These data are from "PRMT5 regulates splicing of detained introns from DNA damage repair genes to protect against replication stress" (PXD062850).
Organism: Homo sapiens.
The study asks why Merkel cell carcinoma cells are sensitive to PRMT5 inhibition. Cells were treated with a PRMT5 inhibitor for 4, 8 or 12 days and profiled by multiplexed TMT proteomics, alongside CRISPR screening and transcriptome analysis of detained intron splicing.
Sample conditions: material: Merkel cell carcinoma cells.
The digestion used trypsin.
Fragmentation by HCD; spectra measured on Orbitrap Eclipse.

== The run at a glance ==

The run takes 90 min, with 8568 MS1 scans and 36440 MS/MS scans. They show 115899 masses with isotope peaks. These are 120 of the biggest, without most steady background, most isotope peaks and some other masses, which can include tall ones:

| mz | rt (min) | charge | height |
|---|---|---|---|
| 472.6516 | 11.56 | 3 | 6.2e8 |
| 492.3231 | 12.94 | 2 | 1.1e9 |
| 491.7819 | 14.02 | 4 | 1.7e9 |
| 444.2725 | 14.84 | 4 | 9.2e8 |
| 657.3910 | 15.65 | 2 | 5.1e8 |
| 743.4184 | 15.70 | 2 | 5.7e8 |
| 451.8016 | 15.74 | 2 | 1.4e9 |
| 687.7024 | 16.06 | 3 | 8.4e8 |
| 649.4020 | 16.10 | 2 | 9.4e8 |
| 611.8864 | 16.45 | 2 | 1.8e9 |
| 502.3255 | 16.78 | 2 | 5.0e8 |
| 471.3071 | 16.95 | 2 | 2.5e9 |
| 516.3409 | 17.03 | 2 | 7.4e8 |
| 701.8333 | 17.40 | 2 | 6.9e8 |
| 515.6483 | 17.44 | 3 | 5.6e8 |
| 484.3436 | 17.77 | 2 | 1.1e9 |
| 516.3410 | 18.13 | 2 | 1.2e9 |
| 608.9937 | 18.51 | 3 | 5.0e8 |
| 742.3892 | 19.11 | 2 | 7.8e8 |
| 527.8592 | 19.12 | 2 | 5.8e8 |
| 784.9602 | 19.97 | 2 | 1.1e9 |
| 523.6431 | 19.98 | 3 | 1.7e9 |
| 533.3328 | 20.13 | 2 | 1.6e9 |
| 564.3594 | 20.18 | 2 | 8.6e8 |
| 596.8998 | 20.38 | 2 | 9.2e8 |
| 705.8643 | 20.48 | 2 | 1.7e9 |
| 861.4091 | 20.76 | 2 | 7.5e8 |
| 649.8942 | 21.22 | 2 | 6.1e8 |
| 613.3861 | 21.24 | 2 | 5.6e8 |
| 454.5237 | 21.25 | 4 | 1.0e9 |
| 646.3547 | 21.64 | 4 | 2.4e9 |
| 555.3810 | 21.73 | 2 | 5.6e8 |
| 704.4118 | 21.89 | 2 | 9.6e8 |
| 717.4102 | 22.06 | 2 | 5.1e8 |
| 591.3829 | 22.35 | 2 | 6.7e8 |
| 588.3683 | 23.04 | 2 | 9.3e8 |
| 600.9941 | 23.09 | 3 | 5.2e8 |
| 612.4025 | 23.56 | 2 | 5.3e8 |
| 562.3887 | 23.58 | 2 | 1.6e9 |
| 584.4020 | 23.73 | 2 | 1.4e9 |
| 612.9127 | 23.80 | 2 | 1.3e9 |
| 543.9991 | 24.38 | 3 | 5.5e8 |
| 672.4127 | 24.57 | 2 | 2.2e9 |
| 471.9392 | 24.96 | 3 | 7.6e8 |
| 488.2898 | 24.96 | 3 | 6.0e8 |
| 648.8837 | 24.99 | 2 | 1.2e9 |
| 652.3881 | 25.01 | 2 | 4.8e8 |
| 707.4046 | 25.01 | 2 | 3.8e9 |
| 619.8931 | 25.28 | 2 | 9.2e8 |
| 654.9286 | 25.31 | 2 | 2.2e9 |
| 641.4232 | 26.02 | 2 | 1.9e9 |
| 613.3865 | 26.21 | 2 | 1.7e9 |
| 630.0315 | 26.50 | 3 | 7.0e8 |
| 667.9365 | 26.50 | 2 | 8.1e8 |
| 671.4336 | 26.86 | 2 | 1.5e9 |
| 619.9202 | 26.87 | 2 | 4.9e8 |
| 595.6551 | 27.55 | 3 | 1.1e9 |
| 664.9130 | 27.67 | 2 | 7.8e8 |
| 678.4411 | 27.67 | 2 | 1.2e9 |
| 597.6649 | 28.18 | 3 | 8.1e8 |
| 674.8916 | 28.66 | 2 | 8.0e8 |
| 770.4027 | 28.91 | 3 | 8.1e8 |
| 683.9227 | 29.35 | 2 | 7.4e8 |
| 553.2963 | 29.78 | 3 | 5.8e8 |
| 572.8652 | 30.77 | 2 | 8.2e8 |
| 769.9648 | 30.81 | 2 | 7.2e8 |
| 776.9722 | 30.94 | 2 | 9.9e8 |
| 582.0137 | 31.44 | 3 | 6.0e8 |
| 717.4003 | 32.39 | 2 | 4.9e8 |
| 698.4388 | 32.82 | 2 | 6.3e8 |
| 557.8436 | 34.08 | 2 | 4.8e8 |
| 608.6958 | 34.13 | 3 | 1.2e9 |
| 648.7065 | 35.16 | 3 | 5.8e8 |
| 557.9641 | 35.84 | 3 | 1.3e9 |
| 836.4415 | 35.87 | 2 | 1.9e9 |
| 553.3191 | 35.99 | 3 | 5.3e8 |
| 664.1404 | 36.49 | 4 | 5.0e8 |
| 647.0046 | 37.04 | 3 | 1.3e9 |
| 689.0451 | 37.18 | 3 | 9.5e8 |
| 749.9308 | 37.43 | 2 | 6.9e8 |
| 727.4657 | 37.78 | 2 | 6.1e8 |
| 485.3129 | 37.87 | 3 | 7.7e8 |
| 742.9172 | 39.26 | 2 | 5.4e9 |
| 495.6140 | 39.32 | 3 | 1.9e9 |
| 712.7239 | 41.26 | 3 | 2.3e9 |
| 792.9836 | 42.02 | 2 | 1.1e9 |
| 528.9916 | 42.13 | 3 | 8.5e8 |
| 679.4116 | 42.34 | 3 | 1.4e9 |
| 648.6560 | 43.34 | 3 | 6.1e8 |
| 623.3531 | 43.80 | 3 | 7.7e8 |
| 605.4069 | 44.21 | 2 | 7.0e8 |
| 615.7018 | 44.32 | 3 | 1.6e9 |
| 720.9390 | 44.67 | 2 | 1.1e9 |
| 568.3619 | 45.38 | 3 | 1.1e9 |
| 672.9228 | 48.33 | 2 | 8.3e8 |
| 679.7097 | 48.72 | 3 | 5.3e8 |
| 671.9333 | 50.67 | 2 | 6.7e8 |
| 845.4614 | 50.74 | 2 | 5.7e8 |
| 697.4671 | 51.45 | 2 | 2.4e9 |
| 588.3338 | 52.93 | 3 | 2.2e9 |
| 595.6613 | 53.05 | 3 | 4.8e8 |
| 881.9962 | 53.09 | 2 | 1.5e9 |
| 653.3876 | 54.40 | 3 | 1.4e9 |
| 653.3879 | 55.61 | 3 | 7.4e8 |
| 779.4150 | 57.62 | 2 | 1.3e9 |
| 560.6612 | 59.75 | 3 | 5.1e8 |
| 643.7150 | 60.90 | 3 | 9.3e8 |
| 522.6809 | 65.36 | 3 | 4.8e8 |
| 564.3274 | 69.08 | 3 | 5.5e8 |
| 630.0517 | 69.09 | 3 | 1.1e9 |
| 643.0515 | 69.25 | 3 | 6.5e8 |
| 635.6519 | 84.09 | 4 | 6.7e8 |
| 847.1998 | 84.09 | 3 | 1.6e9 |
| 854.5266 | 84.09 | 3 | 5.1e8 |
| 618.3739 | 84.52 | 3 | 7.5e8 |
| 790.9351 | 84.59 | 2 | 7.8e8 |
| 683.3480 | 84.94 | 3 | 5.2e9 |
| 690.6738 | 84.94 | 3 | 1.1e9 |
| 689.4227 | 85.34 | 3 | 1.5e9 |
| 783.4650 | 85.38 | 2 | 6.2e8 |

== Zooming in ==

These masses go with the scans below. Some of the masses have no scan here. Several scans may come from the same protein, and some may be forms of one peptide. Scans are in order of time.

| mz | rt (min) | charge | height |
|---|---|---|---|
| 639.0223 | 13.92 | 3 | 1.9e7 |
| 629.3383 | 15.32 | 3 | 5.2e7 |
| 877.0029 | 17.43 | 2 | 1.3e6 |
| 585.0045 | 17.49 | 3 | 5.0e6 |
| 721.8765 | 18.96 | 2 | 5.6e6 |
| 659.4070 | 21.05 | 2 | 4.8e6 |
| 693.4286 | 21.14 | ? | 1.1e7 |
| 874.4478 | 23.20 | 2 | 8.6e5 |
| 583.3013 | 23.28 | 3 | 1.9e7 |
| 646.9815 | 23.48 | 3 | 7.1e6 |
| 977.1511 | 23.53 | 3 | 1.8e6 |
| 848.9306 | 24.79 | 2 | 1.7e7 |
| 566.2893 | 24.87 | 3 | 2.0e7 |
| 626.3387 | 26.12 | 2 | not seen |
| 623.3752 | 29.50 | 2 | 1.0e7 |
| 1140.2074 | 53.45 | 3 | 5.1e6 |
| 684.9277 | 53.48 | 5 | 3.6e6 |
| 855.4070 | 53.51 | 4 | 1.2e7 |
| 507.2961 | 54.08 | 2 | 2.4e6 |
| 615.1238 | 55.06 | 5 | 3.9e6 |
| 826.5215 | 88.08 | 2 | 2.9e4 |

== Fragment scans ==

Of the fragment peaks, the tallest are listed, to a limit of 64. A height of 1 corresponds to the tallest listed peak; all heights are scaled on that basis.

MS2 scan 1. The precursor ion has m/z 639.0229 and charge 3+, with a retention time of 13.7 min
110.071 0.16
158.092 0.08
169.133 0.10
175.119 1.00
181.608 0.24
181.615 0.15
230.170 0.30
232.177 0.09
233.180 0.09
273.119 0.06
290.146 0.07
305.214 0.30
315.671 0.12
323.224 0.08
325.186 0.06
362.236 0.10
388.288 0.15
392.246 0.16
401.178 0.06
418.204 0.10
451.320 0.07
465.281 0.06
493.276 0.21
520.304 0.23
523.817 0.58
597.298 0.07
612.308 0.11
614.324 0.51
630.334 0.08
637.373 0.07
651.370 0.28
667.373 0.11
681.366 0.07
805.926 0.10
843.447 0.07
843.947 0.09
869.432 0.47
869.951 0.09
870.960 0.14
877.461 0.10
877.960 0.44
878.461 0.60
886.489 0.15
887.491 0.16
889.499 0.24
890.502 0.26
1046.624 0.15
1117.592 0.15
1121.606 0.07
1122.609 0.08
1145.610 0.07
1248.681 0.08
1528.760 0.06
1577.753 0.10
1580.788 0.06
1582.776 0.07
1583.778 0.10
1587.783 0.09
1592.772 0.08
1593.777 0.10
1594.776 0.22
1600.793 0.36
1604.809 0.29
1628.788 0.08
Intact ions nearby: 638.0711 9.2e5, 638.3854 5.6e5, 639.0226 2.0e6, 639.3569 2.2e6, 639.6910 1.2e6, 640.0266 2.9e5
ID: (tmtpro)-SQFSDK(tmtpro)PVQDR
Match probability: 99%
Source protein: Chitinase domain-containing protein 1 (CHID1, Q9BWS9)
Assigned peaks: 158.09: y1-NH3 | 175.12: y1 | 273.12: y2-NH3 | 290.15: y2 | 305.21: intact tag | 325.19: internal PVQ | 392.25: b1 | 401.18: y3-NH3 | 418.20: y3 | 520.30: b2 | 523.82: y6 2+ | 597.30: y5-NH3 | 614.32: y5 | 651.37: b6 2+ | 667.37: b3 | 869.43: b5 | 1046.62: y6 | 1248.68: y8

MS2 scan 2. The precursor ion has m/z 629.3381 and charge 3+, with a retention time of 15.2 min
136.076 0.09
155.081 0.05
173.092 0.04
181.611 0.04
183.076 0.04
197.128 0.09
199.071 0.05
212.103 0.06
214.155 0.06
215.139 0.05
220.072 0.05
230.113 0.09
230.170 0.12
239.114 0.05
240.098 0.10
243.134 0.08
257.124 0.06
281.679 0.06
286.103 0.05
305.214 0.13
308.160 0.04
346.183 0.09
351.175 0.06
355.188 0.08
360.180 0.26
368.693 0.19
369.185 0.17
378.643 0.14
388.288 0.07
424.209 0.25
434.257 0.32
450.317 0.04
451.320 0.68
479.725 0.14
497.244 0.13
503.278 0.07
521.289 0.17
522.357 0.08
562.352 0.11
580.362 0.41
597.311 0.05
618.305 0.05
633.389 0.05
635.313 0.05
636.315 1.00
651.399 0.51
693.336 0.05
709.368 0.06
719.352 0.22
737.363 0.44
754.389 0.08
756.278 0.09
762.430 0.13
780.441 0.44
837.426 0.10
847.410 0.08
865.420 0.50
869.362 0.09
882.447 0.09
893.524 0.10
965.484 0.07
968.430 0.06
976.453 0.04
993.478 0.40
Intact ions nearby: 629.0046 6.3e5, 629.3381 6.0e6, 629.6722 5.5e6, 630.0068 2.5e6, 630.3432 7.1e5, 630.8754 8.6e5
ID: (tmtpro)-TAEEEELAEEK(tmtpro)
Match probability: 70%
Next best: (tmtpro)-TAEEEELEAEK(tmtpro) - 20%
These differ by one swap of neighbours.
Source protein: Nucleolar protein 8 (NOL8, Q76FK4), if the peptide is right
Assigned peaks, taking the likeliest candidate: 281.68: y2-H2O 2+ | 305.21: intact tag | 451.32: y1 | 503.28: y6-NH3 2+ | 562.35: y2-H2O | 580.36: y2 | 762.43: y4-H2O | 780.44: y4 | 893.52: y5 | 993.48: b6

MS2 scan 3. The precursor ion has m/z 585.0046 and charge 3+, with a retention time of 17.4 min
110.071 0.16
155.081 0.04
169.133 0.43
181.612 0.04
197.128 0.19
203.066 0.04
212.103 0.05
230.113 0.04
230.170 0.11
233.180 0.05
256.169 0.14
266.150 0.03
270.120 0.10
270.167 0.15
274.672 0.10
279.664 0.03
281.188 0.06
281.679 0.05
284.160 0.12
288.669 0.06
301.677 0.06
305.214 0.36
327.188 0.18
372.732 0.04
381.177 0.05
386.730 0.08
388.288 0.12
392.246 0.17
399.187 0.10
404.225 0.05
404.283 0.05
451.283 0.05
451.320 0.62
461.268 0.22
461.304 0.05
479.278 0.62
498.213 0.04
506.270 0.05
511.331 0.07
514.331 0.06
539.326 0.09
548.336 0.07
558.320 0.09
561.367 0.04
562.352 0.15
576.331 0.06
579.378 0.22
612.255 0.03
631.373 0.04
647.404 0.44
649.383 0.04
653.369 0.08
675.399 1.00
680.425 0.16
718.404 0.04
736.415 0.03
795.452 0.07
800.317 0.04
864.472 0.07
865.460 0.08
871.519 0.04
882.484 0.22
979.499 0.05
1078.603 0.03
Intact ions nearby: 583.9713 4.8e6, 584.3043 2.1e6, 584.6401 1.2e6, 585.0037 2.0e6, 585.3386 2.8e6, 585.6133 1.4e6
ID: (tmtpro)-SSPVPVSDTQK(tmtpro)
Match probability: 99%
Source protein: Nucleolar protein 8 (NOL8, Q76FK4)
Assigned peaks: 169.13: internal PV-CO | 197.13: internal PV | 203.07: internal SD | 212.10: internal TQ-H2O | 230.11: internal TQ | 266.15: internal SPV-H2O | 281.68: y2-NH3 2+ | 284.16: internal SPV | 305.21: intact tag | 392.25: b1 | 399.19: internal PVSD | 451.28: a2 | 451.32: y1 | 461.27: b2-H2O | 479.28: b2 | 548.34: a3 | 558.32: b3-H2O | 561.37: y2-H2O | 562.35: y2-NH3 | 576.33: b3 | 579.38: y2 | 647.40: a4 | 675.40: b4 | 680.43: y3 | 795.45: y4 | 864.47: y5-H2O | 865.46: y5-NH3 | 871.52: b6 | 882.48: y5 | 1078.60: y7

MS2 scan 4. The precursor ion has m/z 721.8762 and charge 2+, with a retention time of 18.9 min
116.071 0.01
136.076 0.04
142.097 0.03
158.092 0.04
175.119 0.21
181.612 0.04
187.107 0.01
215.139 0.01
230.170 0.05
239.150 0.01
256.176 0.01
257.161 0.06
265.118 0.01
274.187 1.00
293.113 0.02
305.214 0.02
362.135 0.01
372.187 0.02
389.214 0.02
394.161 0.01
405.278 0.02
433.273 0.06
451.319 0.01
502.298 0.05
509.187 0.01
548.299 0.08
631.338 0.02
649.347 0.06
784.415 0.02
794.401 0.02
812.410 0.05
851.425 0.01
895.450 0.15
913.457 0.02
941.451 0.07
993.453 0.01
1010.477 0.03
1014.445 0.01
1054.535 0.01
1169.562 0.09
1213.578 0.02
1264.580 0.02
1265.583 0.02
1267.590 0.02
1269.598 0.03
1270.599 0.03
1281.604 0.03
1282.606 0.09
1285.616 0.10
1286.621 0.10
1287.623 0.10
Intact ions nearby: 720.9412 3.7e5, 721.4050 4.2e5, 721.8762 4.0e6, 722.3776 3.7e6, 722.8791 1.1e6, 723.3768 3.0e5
ID: (tmtpro)-QDTYELDVR
Match probability: 99%
Source protein: Protocadherin-8 (PCDH8, O95206)
Assigned peaks: 136.08: Y immonium | 158.09: y1-NH3 | 175.12: y1 | 256.18: y2-H2O | 257.16: y2-NH3 | 265.12: internal TY | 274.19: y2 | 293.11: internal YE | 305.21: intact tag | 372.19: y3-NH3 | 389.21: y3 | 394.16: internal TYE | 405.28: a1 | 433.27: b1 | 502.30: y4 | 509.19: internal DTYE | 548.30: b2 | 631.34: y5 | 649.35: b3 | 784.42: a4 | 794.40: y6 | 812.41: b4 | 895.45: y7 | 913.46: a5 | 941.45: b5 | 993.45: y8-NH3 | 1010.48: y8 | 1054.54: b6 | 1169.56: b7

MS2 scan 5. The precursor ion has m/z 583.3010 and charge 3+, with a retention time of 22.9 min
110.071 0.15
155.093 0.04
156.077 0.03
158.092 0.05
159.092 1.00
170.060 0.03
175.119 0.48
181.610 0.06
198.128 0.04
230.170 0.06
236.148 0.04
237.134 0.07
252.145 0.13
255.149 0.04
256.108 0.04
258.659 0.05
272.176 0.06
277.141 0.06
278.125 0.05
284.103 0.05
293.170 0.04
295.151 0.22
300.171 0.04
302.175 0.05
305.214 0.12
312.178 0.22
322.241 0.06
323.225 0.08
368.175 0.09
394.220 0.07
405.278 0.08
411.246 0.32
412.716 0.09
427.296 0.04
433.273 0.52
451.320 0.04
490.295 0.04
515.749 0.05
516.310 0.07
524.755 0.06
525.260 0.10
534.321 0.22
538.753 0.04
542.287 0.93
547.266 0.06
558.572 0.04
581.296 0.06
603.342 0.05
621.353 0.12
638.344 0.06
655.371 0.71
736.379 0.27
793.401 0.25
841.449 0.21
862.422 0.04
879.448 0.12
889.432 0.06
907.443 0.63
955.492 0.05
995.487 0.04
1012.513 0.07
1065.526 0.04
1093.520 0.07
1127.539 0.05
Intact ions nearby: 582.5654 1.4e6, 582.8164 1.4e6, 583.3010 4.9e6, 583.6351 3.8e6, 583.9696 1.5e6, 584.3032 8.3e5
ID: (tmtpro)-QTSDGNWLMVHR
Match probability: 99%
Source protein: Copine-3 (CPNE3, O75131)
Assigned peaks: 110.07: H immonium | 158.09: y1-NH3 | 159.09: W immonium | 175.12: y1 | 237.13: internal VH | 272.18: internal WL-CO | 295.15: y2-NH3 | 300.17: internal WL | 305.21: intact tag | 312.18: y2 | 368.18: internal MVH | 394.22: y3-NH3 | 405.28: a1 | 411.25: y3 | 412.72: y6-NH3 2+ | 433.27: b1 | 516.31: b2-H2O | 525.26: y4-NH3 | 534.32: b2 | 542.29: y4 | 603.34: b3-H2O | 621.35: b3 | 638.34: y5-NH3 | 655.37: y5 | 736.38: b4 | 793.40: b5 | 841.45: y6 | 879.45: a6 | 889.43: b6-H2O | 907.44: b6 | 955.49: y7 | 995.49: y8-NH3 | 1012.51: y8 | 1065.53: a7 | 1093.52: b7 | 1127.54: y9

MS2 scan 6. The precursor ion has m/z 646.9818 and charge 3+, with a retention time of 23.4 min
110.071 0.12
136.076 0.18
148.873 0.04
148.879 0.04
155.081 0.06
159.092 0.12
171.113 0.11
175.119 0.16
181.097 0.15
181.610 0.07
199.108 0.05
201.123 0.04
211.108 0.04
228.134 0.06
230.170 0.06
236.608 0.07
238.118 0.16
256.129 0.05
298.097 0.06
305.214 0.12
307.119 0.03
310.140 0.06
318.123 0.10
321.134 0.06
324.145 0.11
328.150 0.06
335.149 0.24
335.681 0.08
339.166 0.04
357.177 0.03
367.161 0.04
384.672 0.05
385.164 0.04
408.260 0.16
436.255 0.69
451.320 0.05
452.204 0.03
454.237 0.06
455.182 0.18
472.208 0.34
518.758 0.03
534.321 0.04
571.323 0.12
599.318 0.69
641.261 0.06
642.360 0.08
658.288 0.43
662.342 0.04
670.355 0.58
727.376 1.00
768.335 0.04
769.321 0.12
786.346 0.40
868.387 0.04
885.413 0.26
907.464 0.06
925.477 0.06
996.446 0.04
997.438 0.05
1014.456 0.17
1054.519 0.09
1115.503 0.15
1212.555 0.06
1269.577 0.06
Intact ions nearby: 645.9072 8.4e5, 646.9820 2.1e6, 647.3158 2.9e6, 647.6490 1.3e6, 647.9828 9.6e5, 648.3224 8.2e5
ID: (tmtpro)-MYAGPTEVQWHC(cam)R
Match probability: 99%
Source protein: Bifunctional 3'-phosphoadenosine 5'-phosphosulfate synthase 1 (PAPSS1, O43252)
Assigned peaks: 110.07: H immonium | 136.08: Y immonium | 155.08: internal GP | 159.09: W immonium | 171.11: internal PT-CO | 175.12: y1 | 181.10: internal PT-H2O | 199.11: internal PT | 228.13: internal VQ | 236.61: y3 2+ | 238.12: internal GPT-H2O | 256.13: internal GPT | 298.10: internal HC(cam) | 305.21: intact tag | 310.14: internal PTE-H2O | 318.12: y2-NH3 | 321.13: y4-NH3 2+ | 324.15: internal WH | 328.15: internal PTE | 335.15: y2 | 339.17: internal EVQ-H2O | 357.18: internal EVQ | 385.16: y5-NH3 2+ | 408.26: a1 | 436.26: b1 | 452.20: internal QWH | 455.18: y3-NH3 | 472.21: y3 | 571.32: a2 | 599.32: b2 | 641.26: y4-NH3 | 642.36: a3 | 658.29: y4 | 670.36: b3 | 727.38: b4 | 769.32: y5-NH3 | 786.35: y5 | 868.39: y6-NH3 | 885.41: y6 | 907.46: b6-H2O | 925.48: b6 | 996.45: y7-H2O | 997.44: y7-NH3 | 1014.46: y7 | 1054.52: b7 | 1115.50: y8 | 1212.56: y9 | 1269.58: y10

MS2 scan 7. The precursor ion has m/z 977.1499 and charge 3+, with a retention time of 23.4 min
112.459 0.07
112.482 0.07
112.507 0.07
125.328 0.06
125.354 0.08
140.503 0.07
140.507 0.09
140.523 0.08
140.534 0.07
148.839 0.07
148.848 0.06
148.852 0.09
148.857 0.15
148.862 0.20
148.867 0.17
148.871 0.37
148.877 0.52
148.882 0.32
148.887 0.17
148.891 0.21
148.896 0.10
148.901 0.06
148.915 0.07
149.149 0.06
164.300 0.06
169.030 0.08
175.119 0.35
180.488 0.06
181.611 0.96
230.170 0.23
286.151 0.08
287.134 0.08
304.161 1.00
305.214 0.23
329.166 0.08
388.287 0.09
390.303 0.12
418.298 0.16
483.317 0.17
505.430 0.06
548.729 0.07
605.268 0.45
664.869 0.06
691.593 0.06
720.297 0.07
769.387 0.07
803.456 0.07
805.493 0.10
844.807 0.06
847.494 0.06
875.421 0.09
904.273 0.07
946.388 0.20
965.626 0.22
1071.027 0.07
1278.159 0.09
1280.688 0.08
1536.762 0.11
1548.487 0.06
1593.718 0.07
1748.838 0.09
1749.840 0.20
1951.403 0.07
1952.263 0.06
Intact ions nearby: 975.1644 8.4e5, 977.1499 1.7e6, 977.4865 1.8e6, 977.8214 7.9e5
ID: unknown

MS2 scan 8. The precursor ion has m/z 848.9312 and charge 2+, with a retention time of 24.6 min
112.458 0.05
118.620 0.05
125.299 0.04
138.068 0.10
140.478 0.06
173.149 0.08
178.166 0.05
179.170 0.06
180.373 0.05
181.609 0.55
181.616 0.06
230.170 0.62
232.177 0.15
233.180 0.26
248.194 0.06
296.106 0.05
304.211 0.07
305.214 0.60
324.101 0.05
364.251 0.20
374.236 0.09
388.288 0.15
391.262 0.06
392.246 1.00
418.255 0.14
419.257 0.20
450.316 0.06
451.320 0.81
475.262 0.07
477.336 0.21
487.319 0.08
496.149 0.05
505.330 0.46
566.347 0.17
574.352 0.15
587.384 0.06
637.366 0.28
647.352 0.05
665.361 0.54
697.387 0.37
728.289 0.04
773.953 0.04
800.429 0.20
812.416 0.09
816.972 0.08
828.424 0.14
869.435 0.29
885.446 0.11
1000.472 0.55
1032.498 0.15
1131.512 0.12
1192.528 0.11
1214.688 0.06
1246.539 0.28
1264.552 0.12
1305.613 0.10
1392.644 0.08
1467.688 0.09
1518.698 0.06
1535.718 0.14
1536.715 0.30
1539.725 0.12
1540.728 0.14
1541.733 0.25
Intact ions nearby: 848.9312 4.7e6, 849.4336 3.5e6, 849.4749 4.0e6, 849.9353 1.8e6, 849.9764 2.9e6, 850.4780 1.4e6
ID: (tmtpro)-SLC(cam)YGDMDK(tmtpro)
Match probability: 99%
Source protein: Copine-3 (CPNE3, O75131)
Assigned peaks: 296.11: internal C(cam)Y-CO | 305.21: intact tag | 324.10: internal C(cam)Y | 364.25: a1 | 392.25: b1 | 451.32: y1 | 477.34: a2 | 487.32: b2-H2O | 496.15: internal C(cam)YGD | 505.33: b2 | 566.35: y2 | 637.37: a3 | 647.35: b3-H2O | 665.36: b3 | 697.39: y3 | 800.43: a4 | 812.42: y4 | 828.42: b4 | 869.44: y5 | 885.45: b5 | 1000.47: b6 | 1032.50: y6 | 1131.51: b7 | 1192.53: y7 | 1246.54: b8 | 1305.61: y8

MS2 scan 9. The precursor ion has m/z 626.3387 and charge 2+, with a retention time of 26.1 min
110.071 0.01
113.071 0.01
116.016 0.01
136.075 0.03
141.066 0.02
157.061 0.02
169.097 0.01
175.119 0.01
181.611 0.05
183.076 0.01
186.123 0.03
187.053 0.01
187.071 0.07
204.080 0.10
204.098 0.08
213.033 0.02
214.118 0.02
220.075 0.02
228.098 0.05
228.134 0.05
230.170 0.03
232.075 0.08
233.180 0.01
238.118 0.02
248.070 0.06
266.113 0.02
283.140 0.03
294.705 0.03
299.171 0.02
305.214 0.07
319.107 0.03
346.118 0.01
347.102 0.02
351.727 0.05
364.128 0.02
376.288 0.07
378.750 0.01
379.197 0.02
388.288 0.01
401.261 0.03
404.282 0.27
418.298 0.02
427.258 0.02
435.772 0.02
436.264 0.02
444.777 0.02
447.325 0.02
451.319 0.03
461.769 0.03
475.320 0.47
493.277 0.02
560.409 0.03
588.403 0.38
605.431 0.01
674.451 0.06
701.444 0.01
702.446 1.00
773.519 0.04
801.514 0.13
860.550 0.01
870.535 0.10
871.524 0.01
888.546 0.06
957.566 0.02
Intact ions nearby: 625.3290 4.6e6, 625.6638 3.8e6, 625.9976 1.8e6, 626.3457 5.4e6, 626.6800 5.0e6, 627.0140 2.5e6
ID: (tmtpro)-VALNVSC(cam)AN
Match probability: 99%
Source protein: Copine-3 (CPNE3, O75131)
Assigned peaks: 186.12: internal NV-CO | 187.07: y2-NH3 | 204.08: internal C(cam)A-CO | 204.10: y2 | 214.12: internal NV | 220.08: internal SC(cam)-CO | 228.13: internal LN | 232.08: internal C(cam)A | 248.07: internal SC(cam) | 299.17: internal ALN | 305.21: intact tag | 319.11: internal SC(cam)A | 346.12: y3-H2O | 347.10: y3-NH3 | 364.13: y3 | 376.29: a1 | 404.28: b1 | 447.33: a2 | 475.32: b2 | 560.41: a3 | 588.40: b3 | 674.45: a4 | 702.45: b4 | 773.52: a5 | 801.51: b5 | 860.55: a6 | 870.54: b6-H2O | 871.52: b6-NH3 | 888.55: b6

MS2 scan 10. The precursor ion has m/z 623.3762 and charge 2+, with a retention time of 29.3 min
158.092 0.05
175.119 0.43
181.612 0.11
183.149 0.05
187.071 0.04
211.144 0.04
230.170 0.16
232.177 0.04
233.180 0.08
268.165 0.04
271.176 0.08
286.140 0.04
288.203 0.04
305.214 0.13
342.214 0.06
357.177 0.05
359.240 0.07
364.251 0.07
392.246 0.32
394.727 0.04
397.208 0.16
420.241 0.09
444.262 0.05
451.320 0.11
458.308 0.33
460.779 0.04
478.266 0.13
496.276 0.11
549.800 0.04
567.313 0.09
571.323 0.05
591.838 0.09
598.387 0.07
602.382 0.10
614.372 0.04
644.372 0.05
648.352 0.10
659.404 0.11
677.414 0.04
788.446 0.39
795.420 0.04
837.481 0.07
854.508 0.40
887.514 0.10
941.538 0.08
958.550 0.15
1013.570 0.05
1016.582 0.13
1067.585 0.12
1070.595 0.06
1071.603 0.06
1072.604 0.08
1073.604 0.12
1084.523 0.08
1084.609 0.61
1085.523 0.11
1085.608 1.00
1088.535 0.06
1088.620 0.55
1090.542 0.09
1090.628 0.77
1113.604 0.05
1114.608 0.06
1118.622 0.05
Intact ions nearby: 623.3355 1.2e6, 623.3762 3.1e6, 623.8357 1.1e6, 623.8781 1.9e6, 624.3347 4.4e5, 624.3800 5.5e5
ID: (tmtpro)-SPLGEVAIR
Match probability: 99%
Source protein: Copine-3 (CPNE3, O75131)
Assigned peaks: 158.09: y1-NH3 | 175.12: y1 | 268.17: internal PLG | 271.18: y2-NH3 | 286.14: internal GEV | 288.20: y2 | 305.21: intact tag | 342.21: y3-NH3 | 357.18: internal GEVA | 359.24: y3 | 364.25: a1 | 392.25: b1 | 397.21: internal PLGE | 458.31: y4 | 496.28: internal PLGEV | 567.31: internal PLGEVA | 602.38: b3 | 614.37: precursor-H2O 2+ | 644.37: y6 | 659.40: b4 | 788.45: b5 | 837.48: y8-NH3 | 854.51: y8 | 887.51: b6 | 958.55: b7

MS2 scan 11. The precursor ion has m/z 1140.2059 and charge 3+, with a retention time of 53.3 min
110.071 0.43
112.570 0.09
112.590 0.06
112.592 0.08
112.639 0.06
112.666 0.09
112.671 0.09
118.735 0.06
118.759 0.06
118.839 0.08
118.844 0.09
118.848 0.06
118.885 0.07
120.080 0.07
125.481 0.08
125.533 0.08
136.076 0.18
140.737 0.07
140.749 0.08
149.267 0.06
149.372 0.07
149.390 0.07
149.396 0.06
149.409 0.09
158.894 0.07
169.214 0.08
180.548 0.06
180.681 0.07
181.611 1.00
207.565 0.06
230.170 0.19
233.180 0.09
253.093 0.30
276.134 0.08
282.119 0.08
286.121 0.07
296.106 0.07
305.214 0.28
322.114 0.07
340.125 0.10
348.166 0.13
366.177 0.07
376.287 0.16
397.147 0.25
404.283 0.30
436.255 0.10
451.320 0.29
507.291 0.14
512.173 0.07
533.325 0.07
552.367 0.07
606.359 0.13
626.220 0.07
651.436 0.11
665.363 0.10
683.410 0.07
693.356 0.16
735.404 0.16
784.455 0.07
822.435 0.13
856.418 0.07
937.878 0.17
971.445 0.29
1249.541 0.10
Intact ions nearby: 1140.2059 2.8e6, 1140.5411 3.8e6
ID: (tmtpro)-VEC(cam)YDYDNDGSHDLIGTFQTTMTK(tmtpro)
Match probability: 99%
Source protein: Copine-3 (CPNE3, O75131)
Assigned peaks: 110.07: H immonium | 120.08: F immonium | 136.08: Y immonium | 282.12: internal GSH | 305.21: intact tag | 322.11: internal SHD-H2O | 340.13: internal SHD | 366.18: internal HDL | 376.29: a1 | 397.15: internal DGSH | 404.28: b1 | 451.32: y1 | 533.33: b2 | 552.37: y2 | 665.36: a3 | 683.41: y3 | 693.36: b3 | 784.46: y4 | 856.42: b4 | 937.88: b13 2+ | 971.45: b5 | 1249.54: b7

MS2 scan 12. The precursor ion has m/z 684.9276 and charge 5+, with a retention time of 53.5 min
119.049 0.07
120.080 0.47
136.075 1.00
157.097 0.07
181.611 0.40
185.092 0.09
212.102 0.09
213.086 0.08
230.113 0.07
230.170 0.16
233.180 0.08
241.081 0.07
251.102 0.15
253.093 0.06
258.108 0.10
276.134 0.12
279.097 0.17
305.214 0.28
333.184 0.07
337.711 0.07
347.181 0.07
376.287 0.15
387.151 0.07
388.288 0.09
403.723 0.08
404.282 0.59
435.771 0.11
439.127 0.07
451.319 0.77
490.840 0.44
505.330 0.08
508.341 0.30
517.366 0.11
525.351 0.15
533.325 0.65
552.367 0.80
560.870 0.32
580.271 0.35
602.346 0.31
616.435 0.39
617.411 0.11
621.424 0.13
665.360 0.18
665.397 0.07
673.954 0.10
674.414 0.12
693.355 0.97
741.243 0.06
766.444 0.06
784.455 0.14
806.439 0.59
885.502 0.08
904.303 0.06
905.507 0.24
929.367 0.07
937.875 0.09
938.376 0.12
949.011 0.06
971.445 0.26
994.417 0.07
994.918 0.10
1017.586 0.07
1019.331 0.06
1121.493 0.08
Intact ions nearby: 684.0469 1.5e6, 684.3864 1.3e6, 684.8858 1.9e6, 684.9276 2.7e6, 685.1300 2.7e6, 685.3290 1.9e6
ID: (tmtpro)-VEC(cam)YDYDNDGSHDLIGTFQTTMTK(tmtpro) selected as M+2
Match probability: 85%
Source protein: Copine-3 (CPNE3, O75131)
Assigned peaks: 120.08: F immonium | 136.08: Y immonium | 212.10: internal QT-H2O | 230.11: internal QT | 251.10: internal YD-CO | 253.09: internal HD | 276.13: internal FQ | 279.10: internal YD | 305.21: intact tag | 376.29: a1 | 404.28: b1 | 439.13: internal C(cam)YD | 451.32: y1 | 505.33: a2 | 533.33: b2 | 552.37: y2 | 665.36: a3 | 665.40: y3-H2O | 693.36: b3 | 766.44: y4-H2O | 784.46: y4 | 885.50: y5 | 929.37: b13-NH3 2+ | 937.88: b13 2+ | 938.38: b13 2+ 13C | 971.45: b5 | 994.42: b14 2+ | 994.92: b14 2+ 13C

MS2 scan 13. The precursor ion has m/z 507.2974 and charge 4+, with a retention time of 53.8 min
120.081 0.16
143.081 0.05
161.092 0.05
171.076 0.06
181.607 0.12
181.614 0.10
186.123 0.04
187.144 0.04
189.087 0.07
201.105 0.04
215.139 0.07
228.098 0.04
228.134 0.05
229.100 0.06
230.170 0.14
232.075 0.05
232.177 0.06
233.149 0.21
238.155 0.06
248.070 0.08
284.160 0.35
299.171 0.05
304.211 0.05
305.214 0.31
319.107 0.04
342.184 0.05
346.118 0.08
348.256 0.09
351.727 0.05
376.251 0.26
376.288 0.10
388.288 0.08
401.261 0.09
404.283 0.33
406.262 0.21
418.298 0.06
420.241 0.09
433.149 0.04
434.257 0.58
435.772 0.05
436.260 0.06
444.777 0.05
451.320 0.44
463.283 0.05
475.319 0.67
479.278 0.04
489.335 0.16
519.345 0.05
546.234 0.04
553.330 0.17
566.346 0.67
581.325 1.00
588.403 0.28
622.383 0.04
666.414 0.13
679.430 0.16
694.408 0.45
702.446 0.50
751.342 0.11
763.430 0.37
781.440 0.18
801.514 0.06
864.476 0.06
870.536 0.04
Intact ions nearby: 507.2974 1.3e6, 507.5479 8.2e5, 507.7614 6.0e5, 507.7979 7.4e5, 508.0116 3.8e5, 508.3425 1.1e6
ID: (tmtpro)-VALNVSC(cam)ANLLDK(tmtpro) selected as M+1
Match probability: 99%
Source protein: Copine-3 (CPNE3, O75131)
Assigned peaks: 299.17: internal ALN | 305.21: intact tag | 319.11: internal SC(cam)A | 346.12: internal C(cam)AN | 376.29: a1 | 404.28: b1 | 433.15: internal SC(cam)AN | 444.78: y5-H2O 2+ | 451.32: y1 | 475.32: b2 | 566.35: y2 | 588.40: b3 | 679.43: y3 | 702.45: b4 | 801.51: b5 | 870.54: b6-H2O

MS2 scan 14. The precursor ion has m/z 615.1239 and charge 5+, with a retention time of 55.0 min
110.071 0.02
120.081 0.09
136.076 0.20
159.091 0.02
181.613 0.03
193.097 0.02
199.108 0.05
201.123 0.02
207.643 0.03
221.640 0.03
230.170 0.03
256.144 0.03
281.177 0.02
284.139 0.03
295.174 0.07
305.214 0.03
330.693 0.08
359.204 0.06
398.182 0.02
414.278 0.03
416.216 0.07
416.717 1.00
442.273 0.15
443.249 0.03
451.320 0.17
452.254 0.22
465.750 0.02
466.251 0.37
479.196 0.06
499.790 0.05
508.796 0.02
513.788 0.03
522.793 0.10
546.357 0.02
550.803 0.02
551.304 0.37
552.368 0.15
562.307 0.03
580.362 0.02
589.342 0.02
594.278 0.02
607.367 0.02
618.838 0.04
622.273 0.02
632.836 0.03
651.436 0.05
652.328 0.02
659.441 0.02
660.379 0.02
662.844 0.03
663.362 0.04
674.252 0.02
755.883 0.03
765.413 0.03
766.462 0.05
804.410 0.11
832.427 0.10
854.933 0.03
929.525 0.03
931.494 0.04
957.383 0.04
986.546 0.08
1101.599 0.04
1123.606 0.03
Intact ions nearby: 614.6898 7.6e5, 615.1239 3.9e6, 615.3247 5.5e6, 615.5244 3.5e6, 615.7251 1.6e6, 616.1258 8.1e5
ID: (tmtpro)-HFAGDVLGYVTPWNSHGYDVTK(tmtpro)
Match probability: 99%
Source protein: Chitinase domain-containing protein 1 (CHID1, Q9BWS9)
Assigned peaks: 110.07: H immonium | 120.08: F immonium | 136.08: Y immonium | 159.09: W immonium | 199.11: internal TP | 201.12: internal VT | 221.64: b1 2+ | 256.14: internal PW-CO | 284.14: internal PW | 295.17: b2 2+ | 305.21: intact tag | 330.69: b3 2+ | 359.20: b4 2+ | 398.18: internal PWN | 414.28: a1 | 416.72: b5 2+ | 442.27: b1 | 451.32: y1 | 466.25: b6 2+ | 513.79: b7-H2O 2+ | 522.79: b7 2+ | 551.30: b8 2+ | 552.37: y2 | 562.31: y7 2+ | 589.34: b2 | 622.27: internal PWNSH | 632.84: b9 2+ | 651.44: y3 | 660.38: b3 | 662.84: y9 2+ | 755.88: y10 2+ | 766.46: y4 | 804.41: y11 2+ | 832.43: b5 | 854.93: y12 2+ | 929.53: y5 | 931.49: b6 | 986.55: y6 | 1101.60: b8 | 1123.61: y7

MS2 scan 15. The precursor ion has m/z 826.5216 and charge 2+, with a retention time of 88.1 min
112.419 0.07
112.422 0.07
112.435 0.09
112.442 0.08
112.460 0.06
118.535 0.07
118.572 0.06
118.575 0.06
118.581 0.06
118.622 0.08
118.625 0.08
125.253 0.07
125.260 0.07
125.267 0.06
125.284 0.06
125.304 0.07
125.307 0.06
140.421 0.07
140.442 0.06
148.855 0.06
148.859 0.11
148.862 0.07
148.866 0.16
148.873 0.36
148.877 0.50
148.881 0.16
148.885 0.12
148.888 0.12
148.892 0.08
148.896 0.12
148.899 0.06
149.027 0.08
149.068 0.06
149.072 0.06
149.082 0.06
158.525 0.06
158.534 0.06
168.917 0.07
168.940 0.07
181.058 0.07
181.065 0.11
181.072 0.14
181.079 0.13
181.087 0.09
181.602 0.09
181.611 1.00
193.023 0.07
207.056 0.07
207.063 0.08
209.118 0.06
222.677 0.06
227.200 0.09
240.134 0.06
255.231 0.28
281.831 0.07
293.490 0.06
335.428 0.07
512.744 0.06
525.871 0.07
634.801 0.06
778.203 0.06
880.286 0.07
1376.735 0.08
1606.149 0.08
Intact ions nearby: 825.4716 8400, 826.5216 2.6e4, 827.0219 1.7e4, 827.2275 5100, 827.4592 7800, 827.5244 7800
ID: no reliable match

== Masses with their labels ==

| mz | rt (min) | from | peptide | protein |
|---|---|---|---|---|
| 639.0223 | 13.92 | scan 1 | (tmtpro)-SQFSDK(tmtpro)PVQDR | CHID1 |
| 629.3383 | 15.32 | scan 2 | (tmtpro)-TAEEEELAEEK(tmtpro) (uncertain) | NOL8, if the peptide is right |
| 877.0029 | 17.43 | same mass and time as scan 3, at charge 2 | (tmtpro)-SSPVPVSDTQK(tmtpro) | NOL8 |
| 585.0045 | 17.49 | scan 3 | (tmtpro)-SSPVPVSDTQK(tmtpro) | NOL8 |
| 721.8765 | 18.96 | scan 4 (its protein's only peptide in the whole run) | (tmtpro)-QDTYELDVR | PCDH8 (rests on one peptide) |
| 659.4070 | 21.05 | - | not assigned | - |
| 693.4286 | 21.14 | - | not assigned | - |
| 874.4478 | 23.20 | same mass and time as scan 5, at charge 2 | (tmtpro)-QTSDGNWLMVHR | CPNE3 |
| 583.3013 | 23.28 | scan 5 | (tmtpro)-QTSDGNWLMVHR | CPNE3 |
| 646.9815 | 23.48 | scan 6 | (tmtpro)-MYAGPTEVQWHC(cam)R | PAPSS1 |
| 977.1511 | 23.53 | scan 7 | not assigned | - |
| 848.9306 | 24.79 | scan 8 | (tmtpro)-SLC(cam)YGDMDK(tmtpro) | CPNE3 |
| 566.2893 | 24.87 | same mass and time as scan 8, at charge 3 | (tmtpro)-SLC(cam)YGDMDK(tmtpro) | CPNE3 |
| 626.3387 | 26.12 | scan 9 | (tmtpro)-VALNVSC(cam)AN | CPNE3 |
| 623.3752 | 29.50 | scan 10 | (tmtpro)-SPLGEVAIR | CPNE3 |
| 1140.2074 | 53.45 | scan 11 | (tmtpro)-VEC(cam)YDYDNDGSHDLIGTFQTTMTK(tmtpro) | CPNE3 |
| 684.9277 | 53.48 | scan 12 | (tmtpro)-VEC(cam)YDYDNDGSHDLIGTFQTTMTK(tmtpro) selected as M+2 | CPNE3 |
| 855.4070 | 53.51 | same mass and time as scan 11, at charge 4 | (tmtpro)-VEC(cam)YDYDNDGSHDLIGTFQTTMTK(tmtpro) | CPNE3 |
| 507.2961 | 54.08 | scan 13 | (tmtpro)-VALNVSC(cam)ANLLDK(tmtpro) selected as M+1 | CPNE3 |
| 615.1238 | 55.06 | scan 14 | (tmtpro)-HFAGDVLGYVTPWNSHGYDVTK(tmtpro) | CHID1 |
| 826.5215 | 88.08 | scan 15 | not assigned | - |

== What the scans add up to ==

- Scans 1 and 14: 2 peptides of Chitinase domain-containing protein 1 (CHID1, Q9BWS9). These scans cover residues 38-48 and 76-97 of its 393 residues.
- Scans 5, 8, 9, 10, 11, 12 and 13: 6 peptides of Copine-3 (CPNE3, O75131). These scans cover residues 9-21, 168-179, 200-208, 212-235 and 476-484 of its 537 residues.